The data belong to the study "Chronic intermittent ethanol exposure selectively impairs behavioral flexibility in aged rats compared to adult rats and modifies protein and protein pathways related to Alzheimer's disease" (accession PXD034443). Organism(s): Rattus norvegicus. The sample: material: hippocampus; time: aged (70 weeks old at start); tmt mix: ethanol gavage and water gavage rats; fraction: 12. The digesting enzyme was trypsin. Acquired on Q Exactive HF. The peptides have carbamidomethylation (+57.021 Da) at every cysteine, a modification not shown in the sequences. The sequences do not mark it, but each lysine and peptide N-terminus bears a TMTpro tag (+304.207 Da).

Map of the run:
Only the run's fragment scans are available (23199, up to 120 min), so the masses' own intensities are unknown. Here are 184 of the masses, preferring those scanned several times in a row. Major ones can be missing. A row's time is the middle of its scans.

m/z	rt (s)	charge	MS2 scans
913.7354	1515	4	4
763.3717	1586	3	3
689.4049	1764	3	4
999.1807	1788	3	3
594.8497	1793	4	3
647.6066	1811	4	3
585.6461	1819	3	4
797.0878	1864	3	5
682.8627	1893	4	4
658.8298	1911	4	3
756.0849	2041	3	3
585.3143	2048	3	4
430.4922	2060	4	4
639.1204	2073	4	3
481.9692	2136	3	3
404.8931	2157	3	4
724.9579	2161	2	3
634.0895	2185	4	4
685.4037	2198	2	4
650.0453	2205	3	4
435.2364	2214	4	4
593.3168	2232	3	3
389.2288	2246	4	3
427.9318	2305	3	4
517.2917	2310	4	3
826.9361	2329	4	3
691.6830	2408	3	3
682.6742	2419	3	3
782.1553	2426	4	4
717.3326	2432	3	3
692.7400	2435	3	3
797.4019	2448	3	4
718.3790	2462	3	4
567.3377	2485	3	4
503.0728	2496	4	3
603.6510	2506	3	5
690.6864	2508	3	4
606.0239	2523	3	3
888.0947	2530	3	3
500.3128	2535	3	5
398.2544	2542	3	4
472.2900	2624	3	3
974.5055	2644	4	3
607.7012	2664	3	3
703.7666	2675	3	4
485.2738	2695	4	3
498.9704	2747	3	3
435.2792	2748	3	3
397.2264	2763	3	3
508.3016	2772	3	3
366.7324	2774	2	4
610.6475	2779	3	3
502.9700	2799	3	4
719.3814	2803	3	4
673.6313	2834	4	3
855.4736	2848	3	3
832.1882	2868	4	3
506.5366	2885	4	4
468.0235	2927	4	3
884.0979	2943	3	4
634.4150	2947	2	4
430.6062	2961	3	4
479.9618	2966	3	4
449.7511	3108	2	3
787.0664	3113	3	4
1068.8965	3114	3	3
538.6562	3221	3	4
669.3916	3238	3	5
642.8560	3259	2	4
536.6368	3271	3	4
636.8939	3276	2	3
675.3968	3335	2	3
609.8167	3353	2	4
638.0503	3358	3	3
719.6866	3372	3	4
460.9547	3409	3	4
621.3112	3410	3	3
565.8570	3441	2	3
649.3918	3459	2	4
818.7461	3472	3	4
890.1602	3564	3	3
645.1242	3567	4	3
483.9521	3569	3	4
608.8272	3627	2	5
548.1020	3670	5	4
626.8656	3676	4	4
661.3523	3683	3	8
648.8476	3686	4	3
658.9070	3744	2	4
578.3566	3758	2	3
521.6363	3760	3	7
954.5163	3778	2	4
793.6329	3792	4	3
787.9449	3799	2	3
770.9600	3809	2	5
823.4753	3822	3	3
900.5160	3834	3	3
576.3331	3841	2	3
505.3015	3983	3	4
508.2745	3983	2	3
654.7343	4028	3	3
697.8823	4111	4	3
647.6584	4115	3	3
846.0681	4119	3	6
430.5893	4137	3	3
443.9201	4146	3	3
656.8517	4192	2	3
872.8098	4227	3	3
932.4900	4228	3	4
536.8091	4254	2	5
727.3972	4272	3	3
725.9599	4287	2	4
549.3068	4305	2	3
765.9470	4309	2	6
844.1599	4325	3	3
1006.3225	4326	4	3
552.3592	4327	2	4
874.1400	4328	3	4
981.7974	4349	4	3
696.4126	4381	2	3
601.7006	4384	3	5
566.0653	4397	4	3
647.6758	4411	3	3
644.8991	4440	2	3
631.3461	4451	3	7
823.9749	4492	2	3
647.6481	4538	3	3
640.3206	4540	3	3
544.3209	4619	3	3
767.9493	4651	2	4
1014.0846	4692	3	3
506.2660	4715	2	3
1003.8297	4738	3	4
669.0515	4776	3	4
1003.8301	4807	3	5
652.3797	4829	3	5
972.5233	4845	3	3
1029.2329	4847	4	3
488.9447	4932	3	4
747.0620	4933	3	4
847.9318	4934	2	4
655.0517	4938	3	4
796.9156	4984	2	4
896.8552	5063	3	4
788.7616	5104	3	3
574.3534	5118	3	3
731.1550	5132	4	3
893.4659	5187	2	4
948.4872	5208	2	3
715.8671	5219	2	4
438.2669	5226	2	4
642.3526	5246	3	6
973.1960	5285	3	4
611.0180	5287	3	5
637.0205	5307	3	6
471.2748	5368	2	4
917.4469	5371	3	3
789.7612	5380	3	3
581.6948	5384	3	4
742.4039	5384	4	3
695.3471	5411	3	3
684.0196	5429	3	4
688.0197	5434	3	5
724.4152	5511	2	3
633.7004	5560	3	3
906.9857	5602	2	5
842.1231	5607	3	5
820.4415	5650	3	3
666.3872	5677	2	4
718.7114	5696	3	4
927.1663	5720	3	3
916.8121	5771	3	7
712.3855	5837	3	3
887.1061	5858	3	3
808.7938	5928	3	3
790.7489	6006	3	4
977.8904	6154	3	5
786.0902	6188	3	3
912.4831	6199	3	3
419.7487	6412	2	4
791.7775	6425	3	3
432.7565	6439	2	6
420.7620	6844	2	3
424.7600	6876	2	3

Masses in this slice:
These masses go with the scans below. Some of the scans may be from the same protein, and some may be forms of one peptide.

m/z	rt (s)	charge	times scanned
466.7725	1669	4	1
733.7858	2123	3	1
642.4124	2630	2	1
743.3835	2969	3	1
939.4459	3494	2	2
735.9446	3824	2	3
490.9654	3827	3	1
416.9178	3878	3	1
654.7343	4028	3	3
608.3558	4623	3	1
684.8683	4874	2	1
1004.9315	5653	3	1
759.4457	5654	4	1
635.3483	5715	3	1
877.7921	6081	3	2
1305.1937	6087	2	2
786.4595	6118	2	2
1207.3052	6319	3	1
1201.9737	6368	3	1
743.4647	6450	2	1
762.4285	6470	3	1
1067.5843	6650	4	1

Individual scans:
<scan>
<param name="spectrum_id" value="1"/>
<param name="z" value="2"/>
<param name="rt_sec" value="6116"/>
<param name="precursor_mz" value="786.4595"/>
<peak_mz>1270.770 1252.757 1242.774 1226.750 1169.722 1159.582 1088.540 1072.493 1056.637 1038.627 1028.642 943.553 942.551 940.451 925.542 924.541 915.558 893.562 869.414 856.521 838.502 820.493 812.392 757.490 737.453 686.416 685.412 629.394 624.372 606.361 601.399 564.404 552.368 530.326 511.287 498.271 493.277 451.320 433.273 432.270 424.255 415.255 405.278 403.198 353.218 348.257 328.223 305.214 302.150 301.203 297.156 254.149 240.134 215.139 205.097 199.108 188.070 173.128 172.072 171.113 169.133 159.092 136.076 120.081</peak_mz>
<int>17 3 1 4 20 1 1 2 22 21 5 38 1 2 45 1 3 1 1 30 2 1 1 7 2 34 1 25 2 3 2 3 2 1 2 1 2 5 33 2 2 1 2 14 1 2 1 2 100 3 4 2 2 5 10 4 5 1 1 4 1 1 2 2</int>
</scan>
Leading candidate: QPVGVASIITPW
Estimated confidence: confident, 99%
Source protein: Succinate-semialdehyde dehydrogenase, mitochondrial (Aldh5a1, P51650)
Marked peaks: 159.092 = Imm-W, 171.113 = int VA, 199.108 = int TP, 205.097 = y1, 215.139 = int IT, 254.149 = int PVG, 302.150 = y2, 305.214 = intact tag, 328.223 = int IIT, 353.218 = int PVGV, 403.198 = y3, 405.278 = a1, 415.255 = int SIIT, 424.255 = int PVGVA, 433.273 = b1, 498.271 = y4-18, 511.287 = int PVGVAS, 530.326 = b2, 601.399 = a3, 629.394 = b3, 686.416 = b4, 838.502 = b6-18, 856.521 = b6, 915.558 = a7, 925.542 = b7-18, 943.553 = b7, 1028.642 = a8, 1038.627 = b8-18, 1056.637 = b8, 1169.722 = b9, 1242.774 = a10, 1252.757 = b10-18, 1270.770 = b10

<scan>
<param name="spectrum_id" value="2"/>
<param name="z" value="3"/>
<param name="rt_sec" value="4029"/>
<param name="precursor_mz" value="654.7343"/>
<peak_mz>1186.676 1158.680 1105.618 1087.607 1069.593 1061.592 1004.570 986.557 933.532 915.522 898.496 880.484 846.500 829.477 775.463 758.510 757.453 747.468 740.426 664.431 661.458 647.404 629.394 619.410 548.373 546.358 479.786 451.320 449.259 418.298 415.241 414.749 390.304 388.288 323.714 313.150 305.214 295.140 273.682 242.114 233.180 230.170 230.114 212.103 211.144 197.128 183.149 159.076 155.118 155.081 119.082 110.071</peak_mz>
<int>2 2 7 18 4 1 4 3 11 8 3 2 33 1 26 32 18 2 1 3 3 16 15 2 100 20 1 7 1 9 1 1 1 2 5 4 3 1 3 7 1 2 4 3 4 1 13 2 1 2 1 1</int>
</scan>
Leading candidate: LQTQASATVPIPK
Estimated confidence: confident, 99%
Source protein: Vigilin (Hdlbp, Q9Z1A6)
Marked peaks: 159.076 = int AS, 183.149 = int PI-28, 197.128 = int VP, 211.144 = int PI, 212.103 = int QT-18, 230.114 = int QT, 305.214 = intact tag, 390.304 = a1, 418.298 = b1, 451.320 = y1, 546.358 = b2, 548.373 = y2, 619.410 = a3, 629.394 = b3-18, 647.404 = b3, 661.458 = y3, 747.468 = a4, 757.453 = b4-18, 758.510 = y4, 775.463 = b4, 829.477 = b5-17, 846.500 = b5, 915.522 = b6-18, 933.532 = b6, 986.557 = b7-18, 1004.570 = b7, 1087.607 = b8-18, 1105.618 = b8, 1186.676 = b9-18

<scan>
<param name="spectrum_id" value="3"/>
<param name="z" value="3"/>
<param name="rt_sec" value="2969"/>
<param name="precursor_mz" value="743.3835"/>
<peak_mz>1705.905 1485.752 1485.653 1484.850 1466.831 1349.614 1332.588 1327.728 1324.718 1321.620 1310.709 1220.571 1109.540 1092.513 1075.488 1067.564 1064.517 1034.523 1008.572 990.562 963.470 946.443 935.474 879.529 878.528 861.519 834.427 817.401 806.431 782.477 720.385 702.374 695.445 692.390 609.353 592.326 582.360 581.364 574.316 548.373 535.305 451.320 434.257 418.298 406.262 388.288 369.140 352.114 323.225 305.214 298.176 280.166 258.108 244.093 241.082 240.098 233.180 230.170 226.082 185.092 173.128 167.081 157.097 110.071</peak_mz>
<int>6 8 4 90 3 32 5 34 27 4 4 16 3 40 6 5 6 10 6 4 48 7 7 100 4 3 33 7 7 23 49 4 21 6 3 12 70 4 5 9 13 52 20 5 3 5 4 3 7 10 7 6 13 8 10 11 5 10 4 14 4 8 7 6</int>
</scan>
Leading candidate: ETGQNEEQEPSIMK
Estimated confidence: confident, 99%
Source protein: Sterile alpha motif domain containing 9 like (Samd9l, A0A8I6AKY8)
Marked peaks: 157.097 = int PS-28, 167.081 = int PS-18, 185.092 = int PS, 226.082 = int NE-18, 240.098 = int EQ-18, 244.093 = int NE, 258.108 = int EQ, 280.166 = int PSI-18, 298.176 = int PSI, 305.214 = intact tag, 406.262 = a1, 434.257 = b1, 451.320 = y1, 535.305 = b2, 574.316 = b3-18, 582.360 = y2, 592.326 = b3, 692.390 = a4, 695.445 = y3, 702.374 = b4-18, 720.385 = b4, 782.477 = y4, 806.431 = a5, 817.401 = b5-17, 834.427 = b5, 861.519 = y5-18, 879.529 = y5, 935.474 = a6, 946.443 = b6-17, 963.470 = b6, 990.562 = y6-18, 1008.572 = y6, 1064.517 = a7, 1075.488 = b7-17, 1092.513 = b7, 1220.571 = b8, 1321.620 = a9, 1332.588 = b9-17, 1349.614 = b9

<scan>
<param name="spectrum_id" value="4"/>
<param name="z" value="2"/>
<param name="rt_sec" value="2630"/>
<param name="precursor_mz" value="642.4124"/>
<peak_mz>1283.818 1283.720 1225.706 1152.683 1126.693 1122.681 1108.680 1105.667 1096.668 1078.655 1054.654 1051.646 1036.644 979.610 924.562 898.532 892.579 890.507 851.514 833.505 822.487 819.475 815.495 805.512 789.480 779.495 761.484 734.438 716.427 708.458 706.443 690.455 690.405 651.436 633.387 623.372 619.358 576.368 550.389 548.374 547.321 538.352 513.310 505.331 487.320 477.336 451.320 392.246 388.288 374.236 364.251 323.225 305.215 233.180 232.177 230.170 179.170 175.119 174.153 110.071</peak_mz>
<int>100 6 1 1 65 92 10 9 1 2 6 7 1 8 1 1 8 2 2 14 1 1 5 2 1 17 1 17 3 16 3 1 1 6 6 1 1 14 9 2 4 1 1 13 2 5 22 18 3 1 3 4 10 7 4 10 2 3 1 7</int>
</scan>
Leading candidate: SLAVASK
Estimated confidence: leaning, 70%
Source protein: LOC687105 protein (Arhgef16, B2GUW2), if the peptide is right
Marked peaks: 305.215 = intact tag, 364.251 = a1, 392.246 = b1, 451.320 = y1, 477.336 = a2, 487.320 = b2-18, 505.331 = b2, 538.352 = y2, 548.374 = a3, 576.368 = b3, 708.458 = y4, 761.484 = y5-18, 779.495 = y5, 805.512 = a6, 815.495 = b6-18, 833.505 = b6, 892.579 = y6, 1283.818 = parent

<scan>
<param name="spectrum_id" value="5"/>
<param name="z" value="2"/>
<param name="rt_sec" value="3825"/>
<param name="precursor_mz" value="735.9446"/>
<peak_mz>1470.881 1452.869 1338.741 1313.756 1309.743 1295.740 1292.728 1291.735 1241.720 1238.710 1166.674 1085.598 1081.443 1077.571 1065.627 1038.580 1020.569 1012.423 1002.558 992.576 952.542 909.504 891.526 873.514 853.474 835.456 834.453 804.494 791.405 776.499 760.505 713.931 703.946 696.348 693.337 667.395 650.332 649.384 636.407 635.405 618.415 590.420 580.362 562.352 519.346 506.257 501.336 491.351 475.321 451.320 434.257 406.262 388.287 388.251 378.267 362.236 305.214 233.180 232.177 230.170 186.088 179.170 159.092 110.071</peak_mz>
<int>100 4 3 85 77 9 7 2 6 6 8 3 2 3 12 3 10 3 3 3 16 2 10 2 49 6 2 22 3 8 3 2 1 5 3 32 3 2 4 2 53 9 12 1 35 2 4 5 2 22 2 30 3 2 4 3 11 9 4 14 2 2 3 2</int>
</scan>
Leading candidate: TLVWSEK
Estimated confidence: confident, 99%
Source protein: Leukotriene A-4 hydrolase (Lta4h, P30349)
Marked peaks: 159.092 = Imm-W, 305.214 = intact tag, 378.267 = a1, 406.262 = b1, 451.320 = y1, 491.351 = a2, 501.336 = b2-18, 519.346 = b2, 562.352 = y2-18, 580.362 = y2, 590.420 = a3, 618.415 = b3, 649.384 = y3-18, 667.395 = y3, 776.499 = a4, 804.494 = b4, 835.456 = y4-18, 853.474 = y4, 873.514 = b5-18, 891.526 = b5, 952.542 = y5, 992.576 = a6, 1002.558 = b6-18, 1020.569 = b6, 1065.627 = y6, 1470.881 = parent

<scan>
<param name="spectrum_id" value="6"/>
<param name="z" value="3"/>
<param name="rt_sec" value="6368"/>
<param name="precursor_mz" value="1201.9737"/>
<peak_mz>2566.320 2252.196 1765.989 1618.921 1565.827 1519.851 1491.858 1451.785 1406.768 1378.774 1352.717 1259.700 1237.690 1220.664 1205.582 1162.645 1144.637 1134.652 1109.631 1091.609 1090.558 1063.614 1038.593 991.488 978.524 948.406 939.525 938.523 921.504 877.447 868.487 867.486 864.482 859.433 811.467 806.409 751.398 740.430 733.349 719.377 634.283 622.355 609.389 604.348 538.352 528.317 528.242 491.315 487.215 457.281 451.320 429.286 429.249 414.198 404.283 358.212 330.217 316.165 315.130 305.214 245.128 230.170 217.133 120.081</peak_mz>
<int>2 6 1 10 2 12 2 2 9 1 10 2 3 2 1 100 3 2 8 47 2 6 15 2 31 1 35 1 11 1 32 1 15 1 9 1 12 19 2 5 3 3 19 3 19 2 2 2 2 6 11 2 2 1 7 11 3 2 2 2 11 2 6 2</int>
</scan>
Leading candidate: VSMELGGLAPFIVFDSANVDQAVAGAMASK
Estimated confidence: confident, 99%
Source protein: Succinate-semialdehyde dehydrogenase, mitochondrial (Aldh5a1, P51650)
Marked peaks: 120.081 = Imm-F, 217.133 = int PF-28, 245.128 = int PF, 305.214 = intact tag, 315.130 = int DQA, 316.165 = int APF, 358.212 = int PFI, 404.283 = b1, 414.198 = int VDQA, 429.249 = int LAPF, 451.320 = y1, 457.281 = int PFIV, 491.315 = b2, 538.352 = y2, 604.348 = b3-18, 609.389 = y3, 622.355 = b3, 719.377 = int PFIVFD, 740.430 = y4, 751.398 = b4, 811.467 = y5, 864.482 = b5, 868.487 = y6, 921.504 = b6, 939.525 = y7, 978.524 = b7, 1038.593 = y8, 1063.614 = a8, 1091.609 = b8, 1109.631 = y9, 1134.652 = a9, 1144.637 = b9-18, 1162.645 = b9, 1220.664 = y10-17, 1237.690 = y10, 1259.700 = b10, 1352.717 = y11, 1378.774 = a11, 1406.768 = b11, 1451.785 = y12, 1491.858 = a12, 1519.851 = b12, 1565.827 = y13, 1618.921 = b13, 1765.989 = b14, 2252.196 = b19, 2566.320 = b22

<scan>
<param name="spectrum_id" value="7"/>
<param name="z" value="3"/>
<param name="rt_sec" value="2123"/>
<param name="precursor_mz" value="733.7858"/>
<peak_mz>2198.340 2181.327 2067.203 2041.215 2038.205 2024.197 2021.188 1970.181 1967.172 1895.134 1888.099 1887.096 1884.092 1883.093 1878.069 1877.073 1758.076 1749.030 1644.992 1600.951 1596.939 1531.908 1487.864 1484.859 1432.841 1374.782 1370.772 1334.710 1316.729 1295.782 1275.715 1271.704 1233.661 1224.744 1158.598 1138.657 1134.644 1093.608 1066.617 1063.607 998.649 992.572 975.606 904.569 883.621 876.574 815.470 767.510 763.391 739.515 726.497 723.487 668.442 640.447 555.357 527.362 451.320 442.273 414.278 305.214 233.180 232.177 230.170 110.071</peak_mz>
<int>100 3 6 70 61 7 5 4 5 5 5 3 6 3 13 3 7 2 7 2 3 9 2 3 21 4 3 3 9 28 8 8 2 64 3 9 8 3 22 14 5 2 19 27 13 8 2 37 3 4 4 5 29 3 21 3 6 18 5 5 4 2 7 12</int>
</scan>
Leading candidate: HLLVHAPEDKK
Estimated confidence: confident, 99%
Source protein: ATP-citrate synthase (Acly, P16638)
Marked peaks: 110.071 = Imm-H, 305.214 = intact tag, 414.278 = a1, 442.273 = b1, 451.320 = y1, 527.362 = a2, 555.357 = b2, 640.447 = a3, 668.442 = b3, 739.515 = a4, 767.510 = b4, 876.574 = a5, 883.621 = y2, 904.569 = b5, 975.606 = b6, 998.649 = y3, 1224.744 = y5, 1295.782 = y6, 1316.729 = b9, 1432.841 = y7, 1531.908 = y8, 1644.992 = y9, 1749.030 = b10, 1758.076 = y10

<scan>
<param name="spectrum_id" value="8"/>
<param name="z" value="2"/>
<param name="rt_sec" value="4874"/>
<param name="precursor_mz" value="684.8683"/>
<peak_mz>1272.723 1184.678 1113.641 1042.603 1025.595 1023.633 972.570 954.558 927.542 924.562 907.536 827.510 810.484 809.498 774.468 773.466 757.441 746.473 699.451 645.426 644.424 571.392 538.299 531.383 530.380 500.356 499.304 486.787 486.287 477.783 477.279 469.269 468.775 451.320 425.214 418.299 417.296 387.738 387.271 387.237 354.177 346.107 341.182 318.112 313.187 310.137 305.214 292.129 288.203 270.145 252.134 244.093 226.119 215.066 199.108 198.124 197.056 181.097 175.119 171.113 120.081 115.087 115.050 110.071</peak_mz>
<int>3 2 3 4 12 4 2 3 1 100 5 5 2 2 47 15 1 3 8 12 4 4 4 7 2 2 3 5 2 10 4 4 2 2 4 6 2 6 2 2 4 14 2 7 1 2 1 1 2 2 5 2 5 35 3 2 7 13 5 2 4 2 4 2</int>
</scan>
Leading candidate: unassigned

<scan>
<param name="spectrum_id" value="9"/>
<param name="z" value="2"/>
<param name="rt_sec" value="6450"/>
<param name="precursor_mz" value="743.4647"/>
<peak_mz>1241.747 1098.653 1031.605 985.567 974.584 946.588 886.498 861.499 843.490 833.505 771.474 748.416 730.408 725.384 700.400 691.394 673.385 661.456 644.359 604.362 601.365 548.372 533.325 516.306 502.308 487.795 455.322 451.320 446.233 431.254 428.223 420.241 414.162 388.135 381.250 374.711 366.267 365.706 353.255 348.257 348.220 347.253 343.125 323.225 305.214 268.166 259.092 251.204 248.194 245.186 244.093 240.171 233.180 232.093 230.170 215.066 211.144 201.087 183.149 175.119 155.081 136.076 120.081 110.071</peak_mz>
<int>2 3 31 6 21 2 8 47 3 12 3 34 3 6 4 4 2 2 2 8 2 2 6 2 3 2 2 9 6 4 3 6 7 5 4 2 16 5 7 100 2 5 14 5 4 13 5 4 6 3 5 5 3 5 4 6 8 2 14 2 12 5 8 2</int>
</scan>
Leading candidate: DIASGLIGPLIL
Estimated confidence: tentative, 50%
Competing matches: DLASGLIGPLLI (tentative, 50%)
The I/L forms fit the peaks equally well.
Source protein: Ceruloplasmin (Cp, P13635)
Marked peaks, taking the likeliest candidate: 245.186 = y2, 268.166 = int IGP, 305.214 = intact tag, 381.250 = int LIGP, 420.241 = b1, 455.322 = y4, 533.325 = b2, 604.362 = b3, 673.385 = b4-18, 691.394 = b4, 730.408 = b5-18, 748.416 = b5, 833.505 = a6, 843.490 = b6-18, 861.499 = b6, 946.588 = a7, 974.584 = b7, 1031.605 = b8, 1241.747 = b10

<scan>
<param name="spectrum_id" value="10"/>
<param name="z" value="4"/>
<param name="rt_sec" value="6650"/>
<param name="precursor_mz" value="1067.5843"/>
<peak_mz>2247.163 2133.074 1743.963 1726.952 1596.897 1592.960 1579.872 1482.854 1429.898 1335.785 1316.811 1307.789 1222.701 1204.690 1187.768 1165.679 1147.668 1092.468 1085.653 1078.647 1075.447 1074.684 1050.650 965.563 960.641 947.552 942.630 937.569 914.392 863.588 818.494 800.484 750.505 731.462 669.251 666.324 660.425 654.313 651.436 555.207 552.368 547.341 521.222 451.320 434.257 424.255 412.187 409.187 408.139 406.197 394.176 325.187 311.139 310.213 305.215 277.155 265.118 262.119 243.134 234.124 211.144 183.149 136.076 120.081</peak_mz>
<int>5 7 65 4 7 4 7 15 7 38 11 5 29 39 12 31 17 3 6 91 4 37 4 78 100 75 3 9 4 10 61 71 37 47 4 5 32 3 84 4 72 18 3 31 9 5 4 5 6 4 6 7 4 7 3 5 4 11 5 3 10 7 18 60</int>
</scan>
Leading candidate: EILASFISGLFNFYEDLYFTYLEINPLVVTK
Estimated confidence: confident, 99%
Source protein: ATP-citrate synthase (Acly, P16638)
Marked peaks: 120.081 = Imm-F, 136.076 = Imm-Y, 183.149 = int PL-28, 211.144 = int PL, 234.124 = int FN-28, 243.134 = int LE, 262.119 = int FN, 265.118 = int TY, 277.155 = int LY, 305.215 = intact tag, 310.213 = int PLV, 311.139 = int FY, 325.187 = int INP, 394.176 = int YFT-18, 406.197 = int YLE, 408.139 = int YED, 409.187 = int FNF, 412.187 = int YFT, 424.255 = int NPLV, 434.257 = b1, 451.320 = y1, 521.222 = int YEDL, 547.341 = b2, 552.368 = y2, 555.207 = int FYED, 651.436 = y3, 660.425 = b3, 731.462 = b4, 750.505 = y4, 800.484 = b5-18, 818.494 = b5, 863.588 = y5, 937.569 = a6, 942.630 = y6-18, 947.552 = b6-18, 960.641 = y6, 965.563 = b6, 1050.650 = a7, 1074.684 = y7, 1078.647 = b7, 1147.668 = b8-18, 1165.679 = b8, 1187.768 = y8, 1204.690 = b9-18, 1222.701 = b9, 1307.789 = a10, 1316.811 = y9, 1335.785 = b10, 1429.898 = y10, 1482.854 = b11, 1579.872 = b12-17, 1592.960 = y11, 1596.897 = b12, 1726.952 = b13-17, 1743.963 = b13, 2133.074 = b16-18, 2247.163 = b17-17

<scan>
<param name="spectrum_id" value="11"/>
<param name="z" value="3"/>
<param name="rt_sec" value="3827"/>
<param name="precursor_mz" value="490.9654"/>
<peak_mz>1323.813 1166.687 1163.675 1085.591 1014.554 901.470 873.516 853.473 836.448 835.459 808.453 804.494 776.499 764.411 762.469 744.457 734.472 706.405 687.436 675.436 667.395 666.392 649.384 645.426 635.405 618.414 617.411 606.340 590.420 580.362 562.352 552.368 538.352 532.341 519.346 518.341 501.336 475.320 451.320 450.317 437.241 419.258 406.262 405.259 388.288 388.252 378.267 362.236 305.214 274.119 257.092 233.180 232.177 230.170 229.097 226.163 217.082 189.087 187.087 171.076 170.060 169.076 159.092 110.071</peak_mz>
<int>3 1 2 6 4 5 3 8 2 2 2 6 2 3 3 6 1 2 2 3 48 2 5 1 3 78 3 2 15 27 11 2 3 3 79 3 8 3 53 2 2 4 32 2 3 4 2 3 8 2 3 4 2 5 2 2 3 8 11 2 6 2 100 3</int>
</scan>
The same neutral mass as scan 5, in a different charge state and at about the same time. Recurring here: that scan's b1, b2, b3, b4, y1, y2, y3 and y4.
Leading candidate: TLVWSEK
Estimated confidence: confident, 99%
Source protein: Leukotriene A-4 hydrolase (Lta4h, P30349)
Marked peaks: 159.092 = Imm-W, 189.087 = int SE-28, 217.082 = int SE, 226.163 = y1^2, 274.119 = int WS, 305.214 = intact tag, 378.267 = a1, 406.262 = b1, 451.320 = y1, 501.336 = b2-18, 519.346 = b2, 562.352 = y2-18, 580.362 = y2, 590.420 = a3, 618.414 = b3, 649.384 = y3-18, 667.395 = y3, 776.499 = a4, 804.494 = b4, 835.459 = y4-18, 836.448 = y4-17, 853.473 = y4, 873.516 = b5-18

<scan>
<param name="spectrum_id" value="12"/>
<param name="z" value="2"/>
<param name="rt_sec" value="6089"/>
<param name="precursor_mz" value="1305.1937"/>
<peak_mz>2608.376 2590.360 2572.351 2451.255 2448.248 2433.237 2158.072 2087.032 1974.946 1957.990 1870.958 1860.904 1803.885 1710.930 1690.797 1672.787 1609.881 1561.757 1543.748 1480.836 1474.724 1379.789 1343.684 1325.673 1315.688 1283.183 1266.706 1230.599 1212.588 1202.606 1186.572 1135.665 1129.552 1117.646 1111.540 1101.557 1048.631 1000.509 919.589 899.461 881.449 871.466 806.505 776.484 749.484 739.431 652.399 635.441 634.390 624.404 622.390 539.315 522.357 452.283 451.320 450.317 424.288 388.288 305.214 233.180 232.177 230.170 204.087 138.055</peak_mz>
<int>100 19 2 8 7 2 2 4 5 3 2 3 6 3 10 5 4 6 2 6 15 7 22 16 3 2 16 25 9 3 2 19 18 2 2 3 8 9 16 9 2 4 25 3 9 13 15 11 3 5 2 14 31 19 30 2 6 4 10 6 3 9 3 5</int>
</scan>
Leading candidate: FSLSCTETLMSELGNIAK
Estimated confidence: confident, 99%
Source protein: Guanine deaminase (Gda, Q9WTT6)
Marked peaks: 305.214 = intact tag, 424.288 = a1, 451.320 = y1, 452.283 = b1, 522.357 = y2, 539.315 = b2, 624.404 = a3, 634.390 = b3-18, 635.441 = y3, 652.399 = b3, 739.431 = b4, 749.484 = y4, 806.505 = y5, 871.466 = a5, 881.449 = b5-18, 899.461 = b5, 919.589 = y6, 1000.509 = b6, 1048.631 = y7, 1101.557 = a7, 1111.540 = b7-18, 1117.646 = y8-18, 1129.552 = b7, 1135.665 = y8, 1202.606 = a8, 1212.588 = b8-18, 1230.599 = b8, 1266.706 = y9, 1315.688 = a9, 1325.673 = b9-18, 1343.684 = b9, 1379.789 = y10, 1474.724 = b10, 1480.836 = y11, 1543.748 = b11-18, 1561.757 = b11, 1609.881 = y12, 1672.787 = b12-18, 1690.797 = b12, 1710.930 = y13, 1803.885 = b13, 1860.904 = b14, 1870.958 = y14, 1957.990 = y15, 1974.946 = b15

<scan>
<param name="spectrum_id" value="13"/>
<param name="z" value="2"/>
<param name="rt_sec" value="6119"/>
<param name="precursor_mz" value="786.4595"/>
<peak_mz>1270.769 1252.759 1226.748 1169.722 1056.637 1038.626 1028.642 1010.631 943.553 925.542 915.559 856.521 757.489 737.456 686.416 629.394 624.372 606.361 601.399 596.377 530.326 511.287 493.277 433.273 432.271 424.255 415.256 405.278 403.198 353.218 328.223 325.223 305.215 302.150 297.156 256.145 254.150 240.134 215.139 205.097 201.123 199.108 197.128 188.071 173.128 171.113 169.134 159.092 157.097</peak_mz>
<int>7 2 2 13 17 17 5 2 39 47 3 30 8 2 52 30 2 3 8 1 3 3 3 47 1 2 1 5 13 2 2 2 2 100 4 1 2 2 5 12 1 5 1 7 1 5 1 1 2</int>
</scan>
Same precursor as scan 1 and at about the same time. The peaks in common include that scan's b6, b7, b8, b9, b10, y1, y2 and y3.
Leading candidate: QPVGVASIITPW
Estimated confidence: confident, 99%
Source protein: Succinate-semialdehyde dehydrogenase, mitochondrial (Aldh5a1, P51650)
Marked peaks: 157.097 = int VG, 159.092 = Imm-W, 169.134 = int PV-28, 171.113 = int VA, 173.128 = int SI-28, 197.128 = int PV, 199.108 = int TP, 201.123 = int SI, 205.097 = y1, 215.139 = int IT, 254.150 = int PVG, 302.150 = y2, 305.215 = intact tag, 328.223 = int IIT, 353.218 = int PVGV, 403.198 = y3, 405.278 = a1, 415.256 = int SIIT, 424.255 = int PVGVA, 433.273 = b1, 511.287 = int PVGVAS, 530.326 = b2, 601.399 = a3, 629.394 = b3, 686.416 = b4, 856.521 = b6, 915.559 = a7, 925.542 = b7-18, 943.553 = b7, 1028.642 = a8, 1038.626 = b8-18, 1056.637 = b8, 1169.722 = b9, 1252.759 = b10-18, 1270.769 = b10

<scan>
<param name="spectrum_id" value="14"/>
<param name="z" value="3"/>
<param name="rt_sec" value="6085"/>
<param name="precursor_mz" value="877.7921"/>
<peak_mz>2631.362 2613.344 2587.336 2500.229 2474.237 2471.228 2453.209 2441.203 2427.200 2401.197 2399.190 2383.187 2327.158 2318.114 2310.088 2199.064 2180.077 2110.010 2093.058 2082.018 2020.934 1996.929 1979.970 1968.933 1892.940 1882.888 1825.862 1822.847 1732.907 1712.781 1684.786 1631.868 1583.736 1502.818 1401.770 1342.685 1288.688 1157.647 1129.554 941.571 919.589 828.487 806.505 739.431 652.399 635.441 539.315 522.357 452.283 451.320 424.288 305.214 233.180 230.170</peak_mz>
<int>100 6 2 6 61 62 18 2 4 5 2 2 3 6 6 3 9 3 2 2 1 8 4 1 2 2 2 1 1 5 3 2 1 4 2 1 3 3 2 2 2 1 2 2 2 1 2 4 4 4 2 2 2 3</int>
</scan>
Relative to scan 12, this peptide measures about 21.98 Da heavier. The peaks in common include scan 12's b3, b4, b7, y1, y2, y3, y5 and y6. Moved by the same mass: scan 12's b12 to 1712.781, b13 to 1825.862, b14 to 1882.888, b15 to 1996.929, y8 to 1157.647.
Leading candidate: FSLSCTETLMSELGNIAK, carrying a sodium ion in place of a proton (+21.982 Da) at an undetermined site
Estimated confidence: fairly confident, 90%
Source protein: Guanine deaminase (Gda, Q9WTT6)
Marked peaks: 305.214 = intact tag, 424.288 = a1, 451.320 = y1, 452.283 = b1, 522.357 = y2, 539.315 = b2, 635.441 = y3, 652.399 = b3, 739.431 = b4, 806.505 = y5, 919.589 = y6, 1129.554 = b7, 1157.647 = y8, 1288.688 = y9, 1401.770 = y10, 1502.818 = y11, 1631.868 = y12, 1684.786 = a12, 1712.781 = b12, 1732.907 = y13, 1825.862 = b13, 1882.888 = b14, 1892.940 = y14, 1968.933 = a15, 1979.970 = y15, 1996.929 = b15, 2082.018 = a16, 2093.058 = y16, 2110.010 = b16, 2180.077 = y17, 2631.362 = parent

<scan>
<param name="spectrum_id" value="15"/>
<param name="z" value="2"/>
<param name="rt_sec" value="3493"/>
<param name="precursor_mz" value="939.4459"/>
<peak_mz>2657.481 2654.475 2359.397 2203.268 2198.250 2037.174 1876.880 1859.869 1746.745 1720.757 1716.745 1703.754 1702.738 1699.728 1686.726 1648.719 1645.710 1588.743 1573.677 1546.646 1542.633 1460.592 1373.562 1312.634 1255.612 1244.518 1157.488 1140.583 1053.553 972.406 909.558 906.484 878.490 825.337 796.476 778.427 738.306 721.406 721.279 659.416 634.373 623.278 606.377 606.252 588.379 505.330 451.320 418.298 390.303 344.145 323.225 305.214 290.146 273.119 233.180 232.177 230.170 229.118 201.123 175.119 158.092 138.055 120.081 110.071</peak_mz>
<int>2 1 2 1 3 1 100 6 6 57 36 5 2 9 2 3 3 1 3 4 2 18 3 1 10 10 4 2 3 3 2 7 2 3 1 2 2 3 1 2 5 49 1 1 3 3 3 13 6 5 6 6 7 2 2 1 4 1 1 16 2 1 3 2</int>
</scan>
Leading candidate: ISESGQFSDGFEDR
Estimated confidence: confident, 99%
Source protein: Transmembrane protein 163 (Tmem163, A9CMA6)
Marked peaks: 120.081 = Imm-F, 158.092 = y1-17, 175.119 = y1, 273.119 = y2-17, 290.146 = y2, 305.214 = intact tag, 390.303 = a1, 418.298 = b1, 505.330 = b2, 606.252 = y5-17, 606.377 = a3, 623.278 = y5, 634.373 = b3, 721.279 = y6-17, 721.406 = b4, 738.306 = y6, 778.427 = b5, 825.337 = y7, 878.490 = a6, 906.484 = b6, 972.406 = y8, 1053.553 = b7, 1140.583 = b8, 1157.488 = y10, 1244.518 = y11, 1255.612 = b9, 1312.634 = b10, 1373.562 = y12, 1460.592 = y13, 1588.743 = b12

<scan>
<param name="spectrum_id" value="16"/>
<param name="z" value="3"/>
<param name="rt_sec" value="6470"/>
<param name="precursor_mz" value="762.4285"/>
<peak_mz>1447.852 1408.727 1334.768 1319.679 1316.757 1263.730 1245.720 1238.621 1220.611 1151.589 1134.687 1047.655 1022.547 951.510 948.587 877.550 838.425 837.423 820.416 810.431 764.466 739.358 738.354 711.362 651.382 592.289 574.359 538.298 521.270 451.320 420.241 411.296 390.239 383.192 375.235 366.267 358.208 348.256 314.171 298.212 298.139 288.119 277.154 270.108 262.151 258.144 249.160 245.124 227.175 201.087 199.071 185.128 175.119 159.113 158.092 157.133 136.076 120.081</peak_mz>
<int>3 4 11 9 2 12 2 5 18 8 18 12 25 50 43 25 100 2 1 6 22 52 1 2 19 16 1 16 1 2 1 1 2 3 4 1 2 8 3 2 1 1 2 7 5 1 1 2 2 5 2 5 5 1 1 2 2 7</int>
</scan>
Leading candidate: DGDFVLAESVAILLYLSR
Estimated confidence: confident, 99%
Source protein: glutathione transferase (Gstt3, A0A8I6GKZ0)
Marked peaks: 120.081 = Imm-F, 136.076 = Imm-Y, 157.133 = int LA-28, 158.092 = y1-17, 175.119 = y1, 185.128 = int LA, 201.087 = int AE, 227.175 = int IL, 245.124 = y2-17, 249.160 = int LY-28, 258.144 = int SVA, 262.151 = y2, 270.108 = int AES-18, 277.154 = int LY, 288.119 = int AES, 298.212 = int AIL, 314.171 = int LAE, 358.208 = y3-17, 375.235 = y3, 390.239 = int LLY, 411.296 = int AILL, 420.241 = b1, 521.270 = y4-17, 538.298 = y4, 592.289 = b3, 651.382 = y5, 711.362 = a4, 739.358 = b4, 764.466 = y6, 810.431 = a5, 820.416 = b5-18, 838.425 = b5, 877.550 = y7, 948.587 = y8, 951.510 = b6, 1022.547 = b7, 1047.655 = y9, 1134.687 = y10, 1151.589 = b8, 1220.611 = b9-18, 1238.621 = b9, 1245.720 = y11-18, 1263.730 = y11, 1316.757 = y12-18, 1319.679 = b10-18, 1334.768 = y12, 1408.727 = b11, 1447.852 = y13

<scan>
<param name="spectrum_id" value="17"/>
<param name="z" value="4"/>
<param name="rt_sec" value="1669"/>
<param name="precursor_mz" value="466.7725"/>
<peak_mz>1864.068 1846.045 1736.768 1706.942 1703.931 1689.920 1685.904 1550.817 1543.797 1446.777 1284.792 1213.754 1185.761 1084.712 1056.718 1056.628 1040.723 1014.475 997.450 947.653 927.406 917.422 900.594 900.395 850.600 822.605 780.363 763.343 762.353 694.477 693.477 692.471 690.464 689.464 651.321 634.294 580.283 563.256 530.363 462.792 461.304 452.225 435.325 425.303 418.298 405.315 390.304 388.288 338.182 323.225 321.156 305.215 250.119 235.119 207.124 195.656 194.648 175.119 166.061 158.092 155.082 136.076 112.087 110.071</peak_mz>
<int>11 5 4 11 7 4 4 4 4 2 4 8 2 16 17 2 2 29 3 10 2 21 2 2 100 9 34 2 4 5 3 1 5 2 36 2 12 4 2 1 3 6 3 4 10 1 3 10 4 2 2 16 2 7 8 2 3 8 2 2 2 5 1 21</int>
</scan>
Leading candidate: LKPHEAQNYR
Estimated confidence: confident, 99%
Source protein: Transmembrane protein 163 (Tmem163, A9CMA6)
Marked peaks: 110.071 = Imm-H, 112.087 = Imm-R-17, 136.076 = Imm-Y, 158.092 = y1-17, 175.119 = y1, 207.124 = int PH-28, 235.119 = int PH, 305.215 = intact tag, 321.156 = y2-17, 338.182 = y2, 390.304 = a1, 418.298 = b1, 452.225 = y3, 530.363 = int KP, 563.256 = y4-17, 580.283 = y4, 634.294 = y5-17, 651.321 = y5, 762.353 = y6-18, 763.343 = y6-17, 780.363 = y6, 822.605 = a2, 850.600 = b2, 900.395 = y7-17, 917.422 = y7, 947.653 = b3, 997.450 = y8-17, 1014.475 = y8, 1056.718 = a4, 1084.712 = b4, 1185.761 = a5, 1213.754 = b5, 1284.792 = b6, 1446.777 = y9, 1864.068 = parent

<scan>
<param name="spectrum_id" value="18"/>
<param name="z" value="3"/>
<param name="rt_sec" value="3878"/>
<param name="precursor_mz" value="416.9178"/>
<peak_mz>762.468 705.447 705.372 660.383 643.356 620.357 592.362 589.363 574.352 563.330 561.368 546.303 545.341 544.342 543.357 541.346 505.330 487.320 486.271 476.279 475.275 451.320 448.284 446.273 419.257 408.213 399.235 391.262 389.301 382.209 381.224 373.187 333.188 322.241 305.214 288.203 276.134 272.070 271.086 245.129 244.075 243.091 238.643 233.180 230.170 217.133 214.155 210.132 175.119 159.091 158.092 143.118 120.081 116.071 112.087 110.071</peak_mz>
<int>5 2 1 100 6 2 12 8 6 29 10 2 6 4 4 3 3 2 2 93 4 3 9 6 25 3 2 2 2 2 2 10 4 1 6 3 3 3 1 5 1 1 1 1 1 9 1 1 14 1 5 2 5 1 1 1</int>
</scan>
Leading candidate: NGIPFQLR
Estimated confidence: confident, 99%
Source protein: glutathione transferase (Gstt3, A0A8I6GKZ0)
Marked peaks: 112.087 = Imm-R-17, 120.081 = Imm-F, 158.092 = y1-17, 175.119 = y1, 217.133 = int PF-28, 245.129 = int PF, 276.134 = int FQ, 288.203 = y2, 305.214 = intact tag, 373.187 = int PFQ, 391.262 = a1, 399.235 = y3-17, 419.257 = b1, 448.284 = a2, 476.279 = b2, 486.271 = int IPFQ, 546.303 = y4-17, 561.368 = a3, 563.330 = y4, 589.363 = b3, 643.356 = y5-17, 660.383 = y5

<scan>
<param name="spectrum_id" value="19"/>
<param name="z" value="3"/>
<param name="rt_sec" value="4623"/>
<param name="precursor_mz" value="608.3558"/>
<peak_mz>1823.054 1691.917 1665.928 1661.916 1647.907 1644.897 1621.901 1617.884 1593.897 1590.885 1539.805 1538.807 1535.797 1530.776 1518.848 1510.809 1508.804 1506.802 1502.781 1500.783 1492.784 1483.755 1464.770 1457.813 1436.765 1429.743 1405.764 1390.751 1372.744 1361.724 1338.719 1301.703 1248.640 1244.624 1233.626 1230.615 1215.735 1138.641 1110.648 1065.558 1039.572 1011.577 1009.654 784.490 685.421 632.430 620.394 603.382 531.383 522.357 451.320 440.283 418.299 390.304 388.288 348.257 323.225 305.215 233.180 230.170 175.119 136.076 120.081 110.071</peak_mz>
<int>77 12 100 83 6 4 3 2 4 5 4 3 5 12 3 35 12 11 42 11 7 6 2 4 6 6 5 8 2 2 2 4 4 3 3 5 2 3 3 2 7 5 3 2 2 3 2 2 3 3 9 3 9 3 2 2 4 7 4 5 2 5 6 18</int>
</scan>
Leading candidate: LGQALTEVYAK + a sodium ion in place of a proton (+21.982 Da) (site open)
Estimated confidence: tentative, 40%
Source protein: Vigilin (Hdlbp, Q9Z1A6), if the peptide is right
Marked peaks: 136.076 = Imm-Y, 305.215 = intact tag, 390.304 = a1, 418.299 = b1, 451.320 = y1, 522.357 = y2, 603.382 = b3, 685.421 = y3, 784.490 = y4, 1011.577 = a7, 1039.572 = b7, 1110.648 = a8, 1138.641 = b8, 1301.703 = b9, 1372.744 = b10, 1405.764 = y10, 1823.054 = parent

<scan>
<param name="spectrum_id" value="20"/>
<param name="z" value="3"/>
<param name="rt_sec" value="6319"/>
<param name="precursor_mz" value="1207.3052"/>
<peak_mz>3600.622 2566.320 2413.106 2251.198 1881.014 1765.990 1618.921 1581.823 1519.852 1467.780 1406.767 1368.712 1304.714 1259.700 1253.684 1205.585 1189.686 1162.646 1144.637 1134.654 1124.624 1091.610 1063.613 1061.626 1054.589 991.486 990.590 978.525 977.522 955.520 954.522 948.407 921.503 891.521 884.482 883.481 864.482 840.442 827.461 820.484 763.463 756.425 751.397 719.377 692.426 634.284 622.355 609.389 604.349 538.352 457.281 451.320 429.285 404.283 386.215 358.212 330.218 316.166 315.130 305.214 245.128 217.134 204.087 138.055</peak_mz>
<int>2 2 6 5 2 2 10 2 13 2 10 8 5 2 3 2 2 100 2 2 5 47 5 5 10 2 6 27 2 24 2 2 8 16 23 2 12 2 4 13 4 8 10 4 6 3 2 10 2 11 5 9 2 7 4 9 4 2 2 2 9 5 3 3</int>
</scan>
Compared with scan 6, the neutral mass is about 15.99 Da heavier. Recurring here: scan 6's b11, b12, b13, b14, b22, y1, y2 and y3. Moved by the same mass: scan 6's y4 to 756.425, y5 to 827.461, y6 to 884.482, y7 to 955.520, y8 to 1054.589.
Leading candidate: VSMELGGLAPFIVFDSANVDQAVAGAM[Oxidation]ASK
Estimated confidence: confident, 99%
Source protein: Succinate-semialdehyde dehydrogenase, mitochondrial (Aldh5a1, P51650)
Marked peaks: 217.134 = int PF-28, 245.128 = int PF, 305.214 = intact tag, 315.130 = int DQA, 316.166 = int APF, 358.212 = int PFI, 404.283 = b1, 451.320 = y1, 457.281 = int PFIV, 538.352 = y2, 604.349 = b3-18, 609.389 = y3, 622.355 = b3, 692.426 = y4-64, 719.377 = int PFIVFD, 751.397 = b4, 756.425 = y4, 763.463 = y5-64, 820.484 = y6-64, 827.461 = y5, 864.482 = b5, 884.482 = y6, 891.521 = y7-64, 921.503 = b6, 955.520 = y7, 978.525 = b7, 990.590 = y8-64, 1054.589 = y8, 1061.626 = y9-64, 1063.613 = a8, 1091.610 = b8, 1134.654 = a9, 1144.637 = b9-18, 1162.646 = b9, 1189.686 = y10-64, 1253.684 = y10, 1259.700 = b10, 1304.714 = y11-64, 1368.712 = y11, 1406.767 = b11, 1467.780 = y12, 1519.852 = b12, 1581.823 = y13, 1618.921 = b13, 1765.990 = b14, 1881.014 = b15, 2566.320 = b22

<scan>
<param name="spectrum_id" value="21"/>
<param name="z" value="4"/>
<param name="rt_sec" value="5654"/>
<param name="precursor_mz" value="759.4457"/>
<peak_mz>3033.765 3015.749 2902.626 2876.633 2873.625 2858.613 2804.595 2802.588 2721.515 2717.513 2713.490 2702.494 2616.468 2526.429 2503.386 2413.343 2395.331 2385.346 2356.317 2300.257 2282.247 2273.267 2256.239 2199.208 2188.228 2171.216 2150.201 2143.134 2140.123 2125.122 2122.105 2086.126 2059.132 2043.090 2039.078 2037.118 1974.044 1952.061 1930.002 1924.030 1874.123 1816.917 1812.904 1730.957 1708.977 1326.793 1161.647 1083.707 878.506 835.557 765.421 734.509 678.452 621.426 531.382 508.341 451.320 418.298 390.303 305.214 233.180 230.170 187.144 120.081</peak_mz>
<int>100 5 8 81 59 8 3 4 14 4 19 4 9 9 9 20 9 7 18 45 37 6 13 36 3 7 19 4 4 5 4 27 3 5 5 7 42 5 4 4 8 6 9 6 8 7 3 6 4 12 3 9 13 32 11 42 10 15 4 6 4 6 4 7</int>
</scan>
Leading candidate: IIFPAAEDKDQDLITIIGK + a sodium ion in place of a proton (+21.982 Da) (site open)
Estimated confidence: fairly confident, 90%
Source protein: Vigilin (Hdlbp, Q9Z1A6)
Marked peaks: 120.081 = Imm-F, 305.214 = intact tag, 390.303 = a1, 418.298 = b1, 451.320 = y1, 508.341 = y2, 531.382 = b2, 621.426 = y3, 678.452 = b3, 734.509 = y4, 835.557 = y5, 1161.647 = b8, 1326.793 = y9, 1708.977 = b10, 1874.123 = y11, 1974.044 = b12, 2171.216 = y14-18

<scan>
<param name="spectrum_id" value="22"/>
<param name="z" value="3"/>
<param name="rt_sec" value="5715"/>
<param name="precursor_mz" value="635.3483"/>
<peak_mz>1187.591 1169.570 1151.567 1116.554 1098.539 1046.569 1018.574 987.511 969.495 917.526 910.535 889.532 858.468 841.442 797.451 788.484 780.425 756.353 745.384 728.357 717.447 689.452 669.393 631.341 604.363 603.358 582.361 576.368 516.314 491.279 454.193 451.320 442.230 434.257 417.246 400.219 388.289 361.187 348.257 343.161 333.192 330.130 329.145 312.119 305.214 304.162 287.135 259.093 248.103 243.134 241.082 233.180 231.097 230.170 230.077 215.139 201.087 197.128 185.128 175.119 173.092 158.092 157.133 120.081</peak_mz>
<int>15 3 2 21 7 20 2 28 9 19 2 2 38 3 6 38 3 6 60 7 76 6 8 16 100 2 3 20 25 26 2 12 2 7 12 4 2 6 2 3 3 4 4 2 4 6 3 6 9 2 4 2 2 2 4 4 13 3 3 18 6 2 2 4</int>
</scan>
Leading candidate: EGLLAEEINDVLER
Estimated confidence: confident, 99%
Source protein: Utrophin (Utrn, G3V7L1)
Marked peaks: 157.133 = int LA-28, 158.092 = y1-17, 173.092 = int AE-28, 175.119 = y1, 185.128 = int LA, 201.087 = int AE, 215.139 = int EI-28, 230.077 = int ND, 231.097 = int EE-28, 241.082 = int EE-18, 243.134 = int EI, 259.093 = int EE, 287.135 = y2-17, 304.162 = y2, 305.214 = intact tag, 312.119 = int AEE-18, 329.145 = int NDV, 330.130 = int AEE, 343.161 = int IND, 400.219 = y3-17, 417.246 = y3, 434.257 = b1, 442.230 = int INDV, 491.279 = b2, 516.314 = y4, 576.368 = a3, 604.363 = b3, 631.341 = y5, 689.452 = a4, 717.447 = b4, 728.357 = y6-17, 745.384 = y6, 788.484 = b5, 841.442 = y7-17, 858.468 = y7, 889.532 = a6, 917.526 = b6, 969.495 = y8-18, 987.511 = y8, 1018.574 = a7, 1046.569 = b7, 1098.539 = y9-18, 1116.554 = y9, 1169.570 = y10-18, 1187.591 = y10

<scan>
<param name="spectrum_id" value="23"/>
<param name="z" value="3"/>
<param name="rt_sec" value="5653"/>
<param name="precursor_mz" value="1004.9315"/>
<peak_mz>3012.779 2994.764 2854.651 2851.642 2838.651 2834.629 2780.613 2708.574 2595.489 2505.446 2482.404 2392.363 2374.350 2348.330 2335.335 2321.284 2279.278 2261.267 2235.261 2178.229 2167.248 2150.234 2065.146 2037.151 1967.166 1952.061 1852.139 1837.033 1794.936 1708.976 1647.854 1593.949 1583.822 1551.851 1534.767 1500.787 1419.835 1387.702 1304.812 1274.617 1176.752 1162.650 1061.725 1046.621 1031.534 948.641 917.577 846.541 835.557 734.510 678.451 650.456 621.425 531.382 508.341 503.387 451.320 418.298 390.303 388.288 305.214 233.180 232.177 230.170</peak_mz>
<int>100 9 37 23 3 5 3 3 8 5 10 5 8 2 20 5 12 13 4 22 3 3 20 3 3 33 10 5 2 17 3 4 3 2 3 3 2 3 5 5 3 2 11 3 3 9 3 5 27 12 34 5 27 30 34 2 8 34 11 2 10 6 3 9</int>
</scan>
Relative to scan 21, this peptide measures about 21.98 Da lighter. Shared peaks include scan 21's b2, b3, b10, y1, y2, y3, y4 and y5. Moved by the same mass: that scan's b12 to 1952.061, y9 to 1304.812, y11 to 1852.139.
Leading candidate: IIFPAAEDKDQDLITIIGK
Estimated confidence: confident, 99%
Source protein: Vigilin (Hdlbp, Q9Z1A6)
Marked peaks: 305.214 = intact tag, 390.303 = a1, 418.298 = b1, 451.320 = y1, 503.387 = a2, 508.341 = y2, 531.382 = b2, 621.425 = y3, 650.456 = a3, 678.451 = b3, 734.510 = y4, 835.557 = y5, 846.541 = b5, 917.577 = b6, 948.641 = y6, 1046.621 = b7, 1061.725 = y7, 1176.752 = y8, 1304.812 = y9, 1419.835 = y10, 1593.949 = b9, 1708.976 = b10, 1837.033 = b11, 1852.139 = y11, 1952.061 = b12, 1967.166 = y12, 2037.151 = a13, 2065.146 = b13, 2150.234 = y14-17, 2167.248 = y14, 2178.229 = b14, 2261.267 = b15-18, 2279.278 = b15, 2335.335 = y16, 2374.350 = b16-18, 2392.363 = b16, 2482.404 = y17, 2505.446 = b17, 2595.489 = y18, 3012.779 = parent

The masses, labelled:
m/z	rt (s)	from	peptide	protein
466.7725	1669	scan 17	LKPHEAQNYR	Tmem163
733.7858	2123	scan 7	HLLVHAPEDKK	Acly
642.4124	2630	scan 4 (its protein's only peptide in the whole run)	SLAVASK (uncertain)	Arhgef16, if the peptide is right (rests on one peptide)
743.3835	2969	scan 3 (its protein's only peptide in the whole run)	ETGQNEEQEPSIMK	Samd9l (rests on one peptide)
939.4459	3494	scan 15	ISESGQFSDGFEDR	Tmem163
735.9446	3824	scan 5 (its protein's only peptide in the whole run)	TLVWSEK	Lta4h (rests on one peptide)
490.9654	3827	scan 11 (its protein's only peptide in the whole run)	TLVWSEK	Lta4h (rests on one peptide)
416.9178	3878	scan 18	NGIPFQLR	Gstt3
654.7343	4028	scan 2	LQTQASATVPIPK	Hdlbp
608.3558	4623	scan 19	LGQALTEVYAK + a sodium ion in place of a proton (+21.982 Da) (site open) (only a guess)	Hdlbp, if the peptide is right
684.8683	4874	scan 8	no label	-
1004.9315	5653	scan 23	IIFPAAEDKDQDLITIIGK	Hdlbp
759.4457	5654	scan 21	IIFPAAEDKDQDLITIIGK plus a sodium ion in place of a proton (+21.982 Da), site not determined	Hdlbp
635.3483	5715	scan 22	EGLLAEEINDVLER	Utrn
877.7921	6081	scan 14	FSLSCTETLMSELGNIAK + a sodium ion in place of a proton (+21.982 Da) (site open)	Gda
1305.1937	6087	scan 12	FSLSCTETLMSELGNIAK	Gda
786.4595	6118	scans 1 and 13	QPVGVASIITPW	Aldh5a1
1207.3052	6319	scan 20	VSMELGGLAPFIVFDSANVDQAVAGAM[Oxidation]ASK	Aldh5a1
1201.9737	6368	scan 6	VSMELGGLAPFIVFDSANVDQAVAGAMASK	Aldh5a1
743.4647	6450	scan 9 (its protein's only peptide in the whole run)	DIASGLIGPLIL (I or L uncertain)	Cp (rests on one peptide)
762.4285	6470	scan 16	DGDFVLAESVAILLYLSR	Gstt3
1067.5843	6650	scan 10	EILASFISGLFNFYEDLYFTYLEINPLVVTK	Acly

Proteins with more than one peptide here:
- Scans 1, 6, 13 and 20: 2 peptides of Succinate-semialdehyde dehydrogenase, mitochondrial (Aldh5a1, P51650). These scans cover residues 181-192 and 291-320 of its 523 residues.
- Scans 2, 21 and 23: 2 peptides of Vigilin (Hdlbp, Q9Z1A6). These scans cover residues 147-159 and 761-779 of its 1268 residues. Scan 19 may belong here too.
- Scans 7 and 10: 2 peptides of ATP-citrate synthase (Acly, P16638). These scans cover residues 168-209 of its 1100 residues.
- Scans 15 and 17: 2 peptides of Transmembrane protein 163 (Tmem163, A9CMA6). These scans cover residues 53-66 and 75-84 of its 288 residues.
- Scans 16 and 18: 2 peptides of glutathione transferase (Gstt3, A0A8I6GKZ0). These scans cover residues 81-88 and 116-133 of its 298 residues.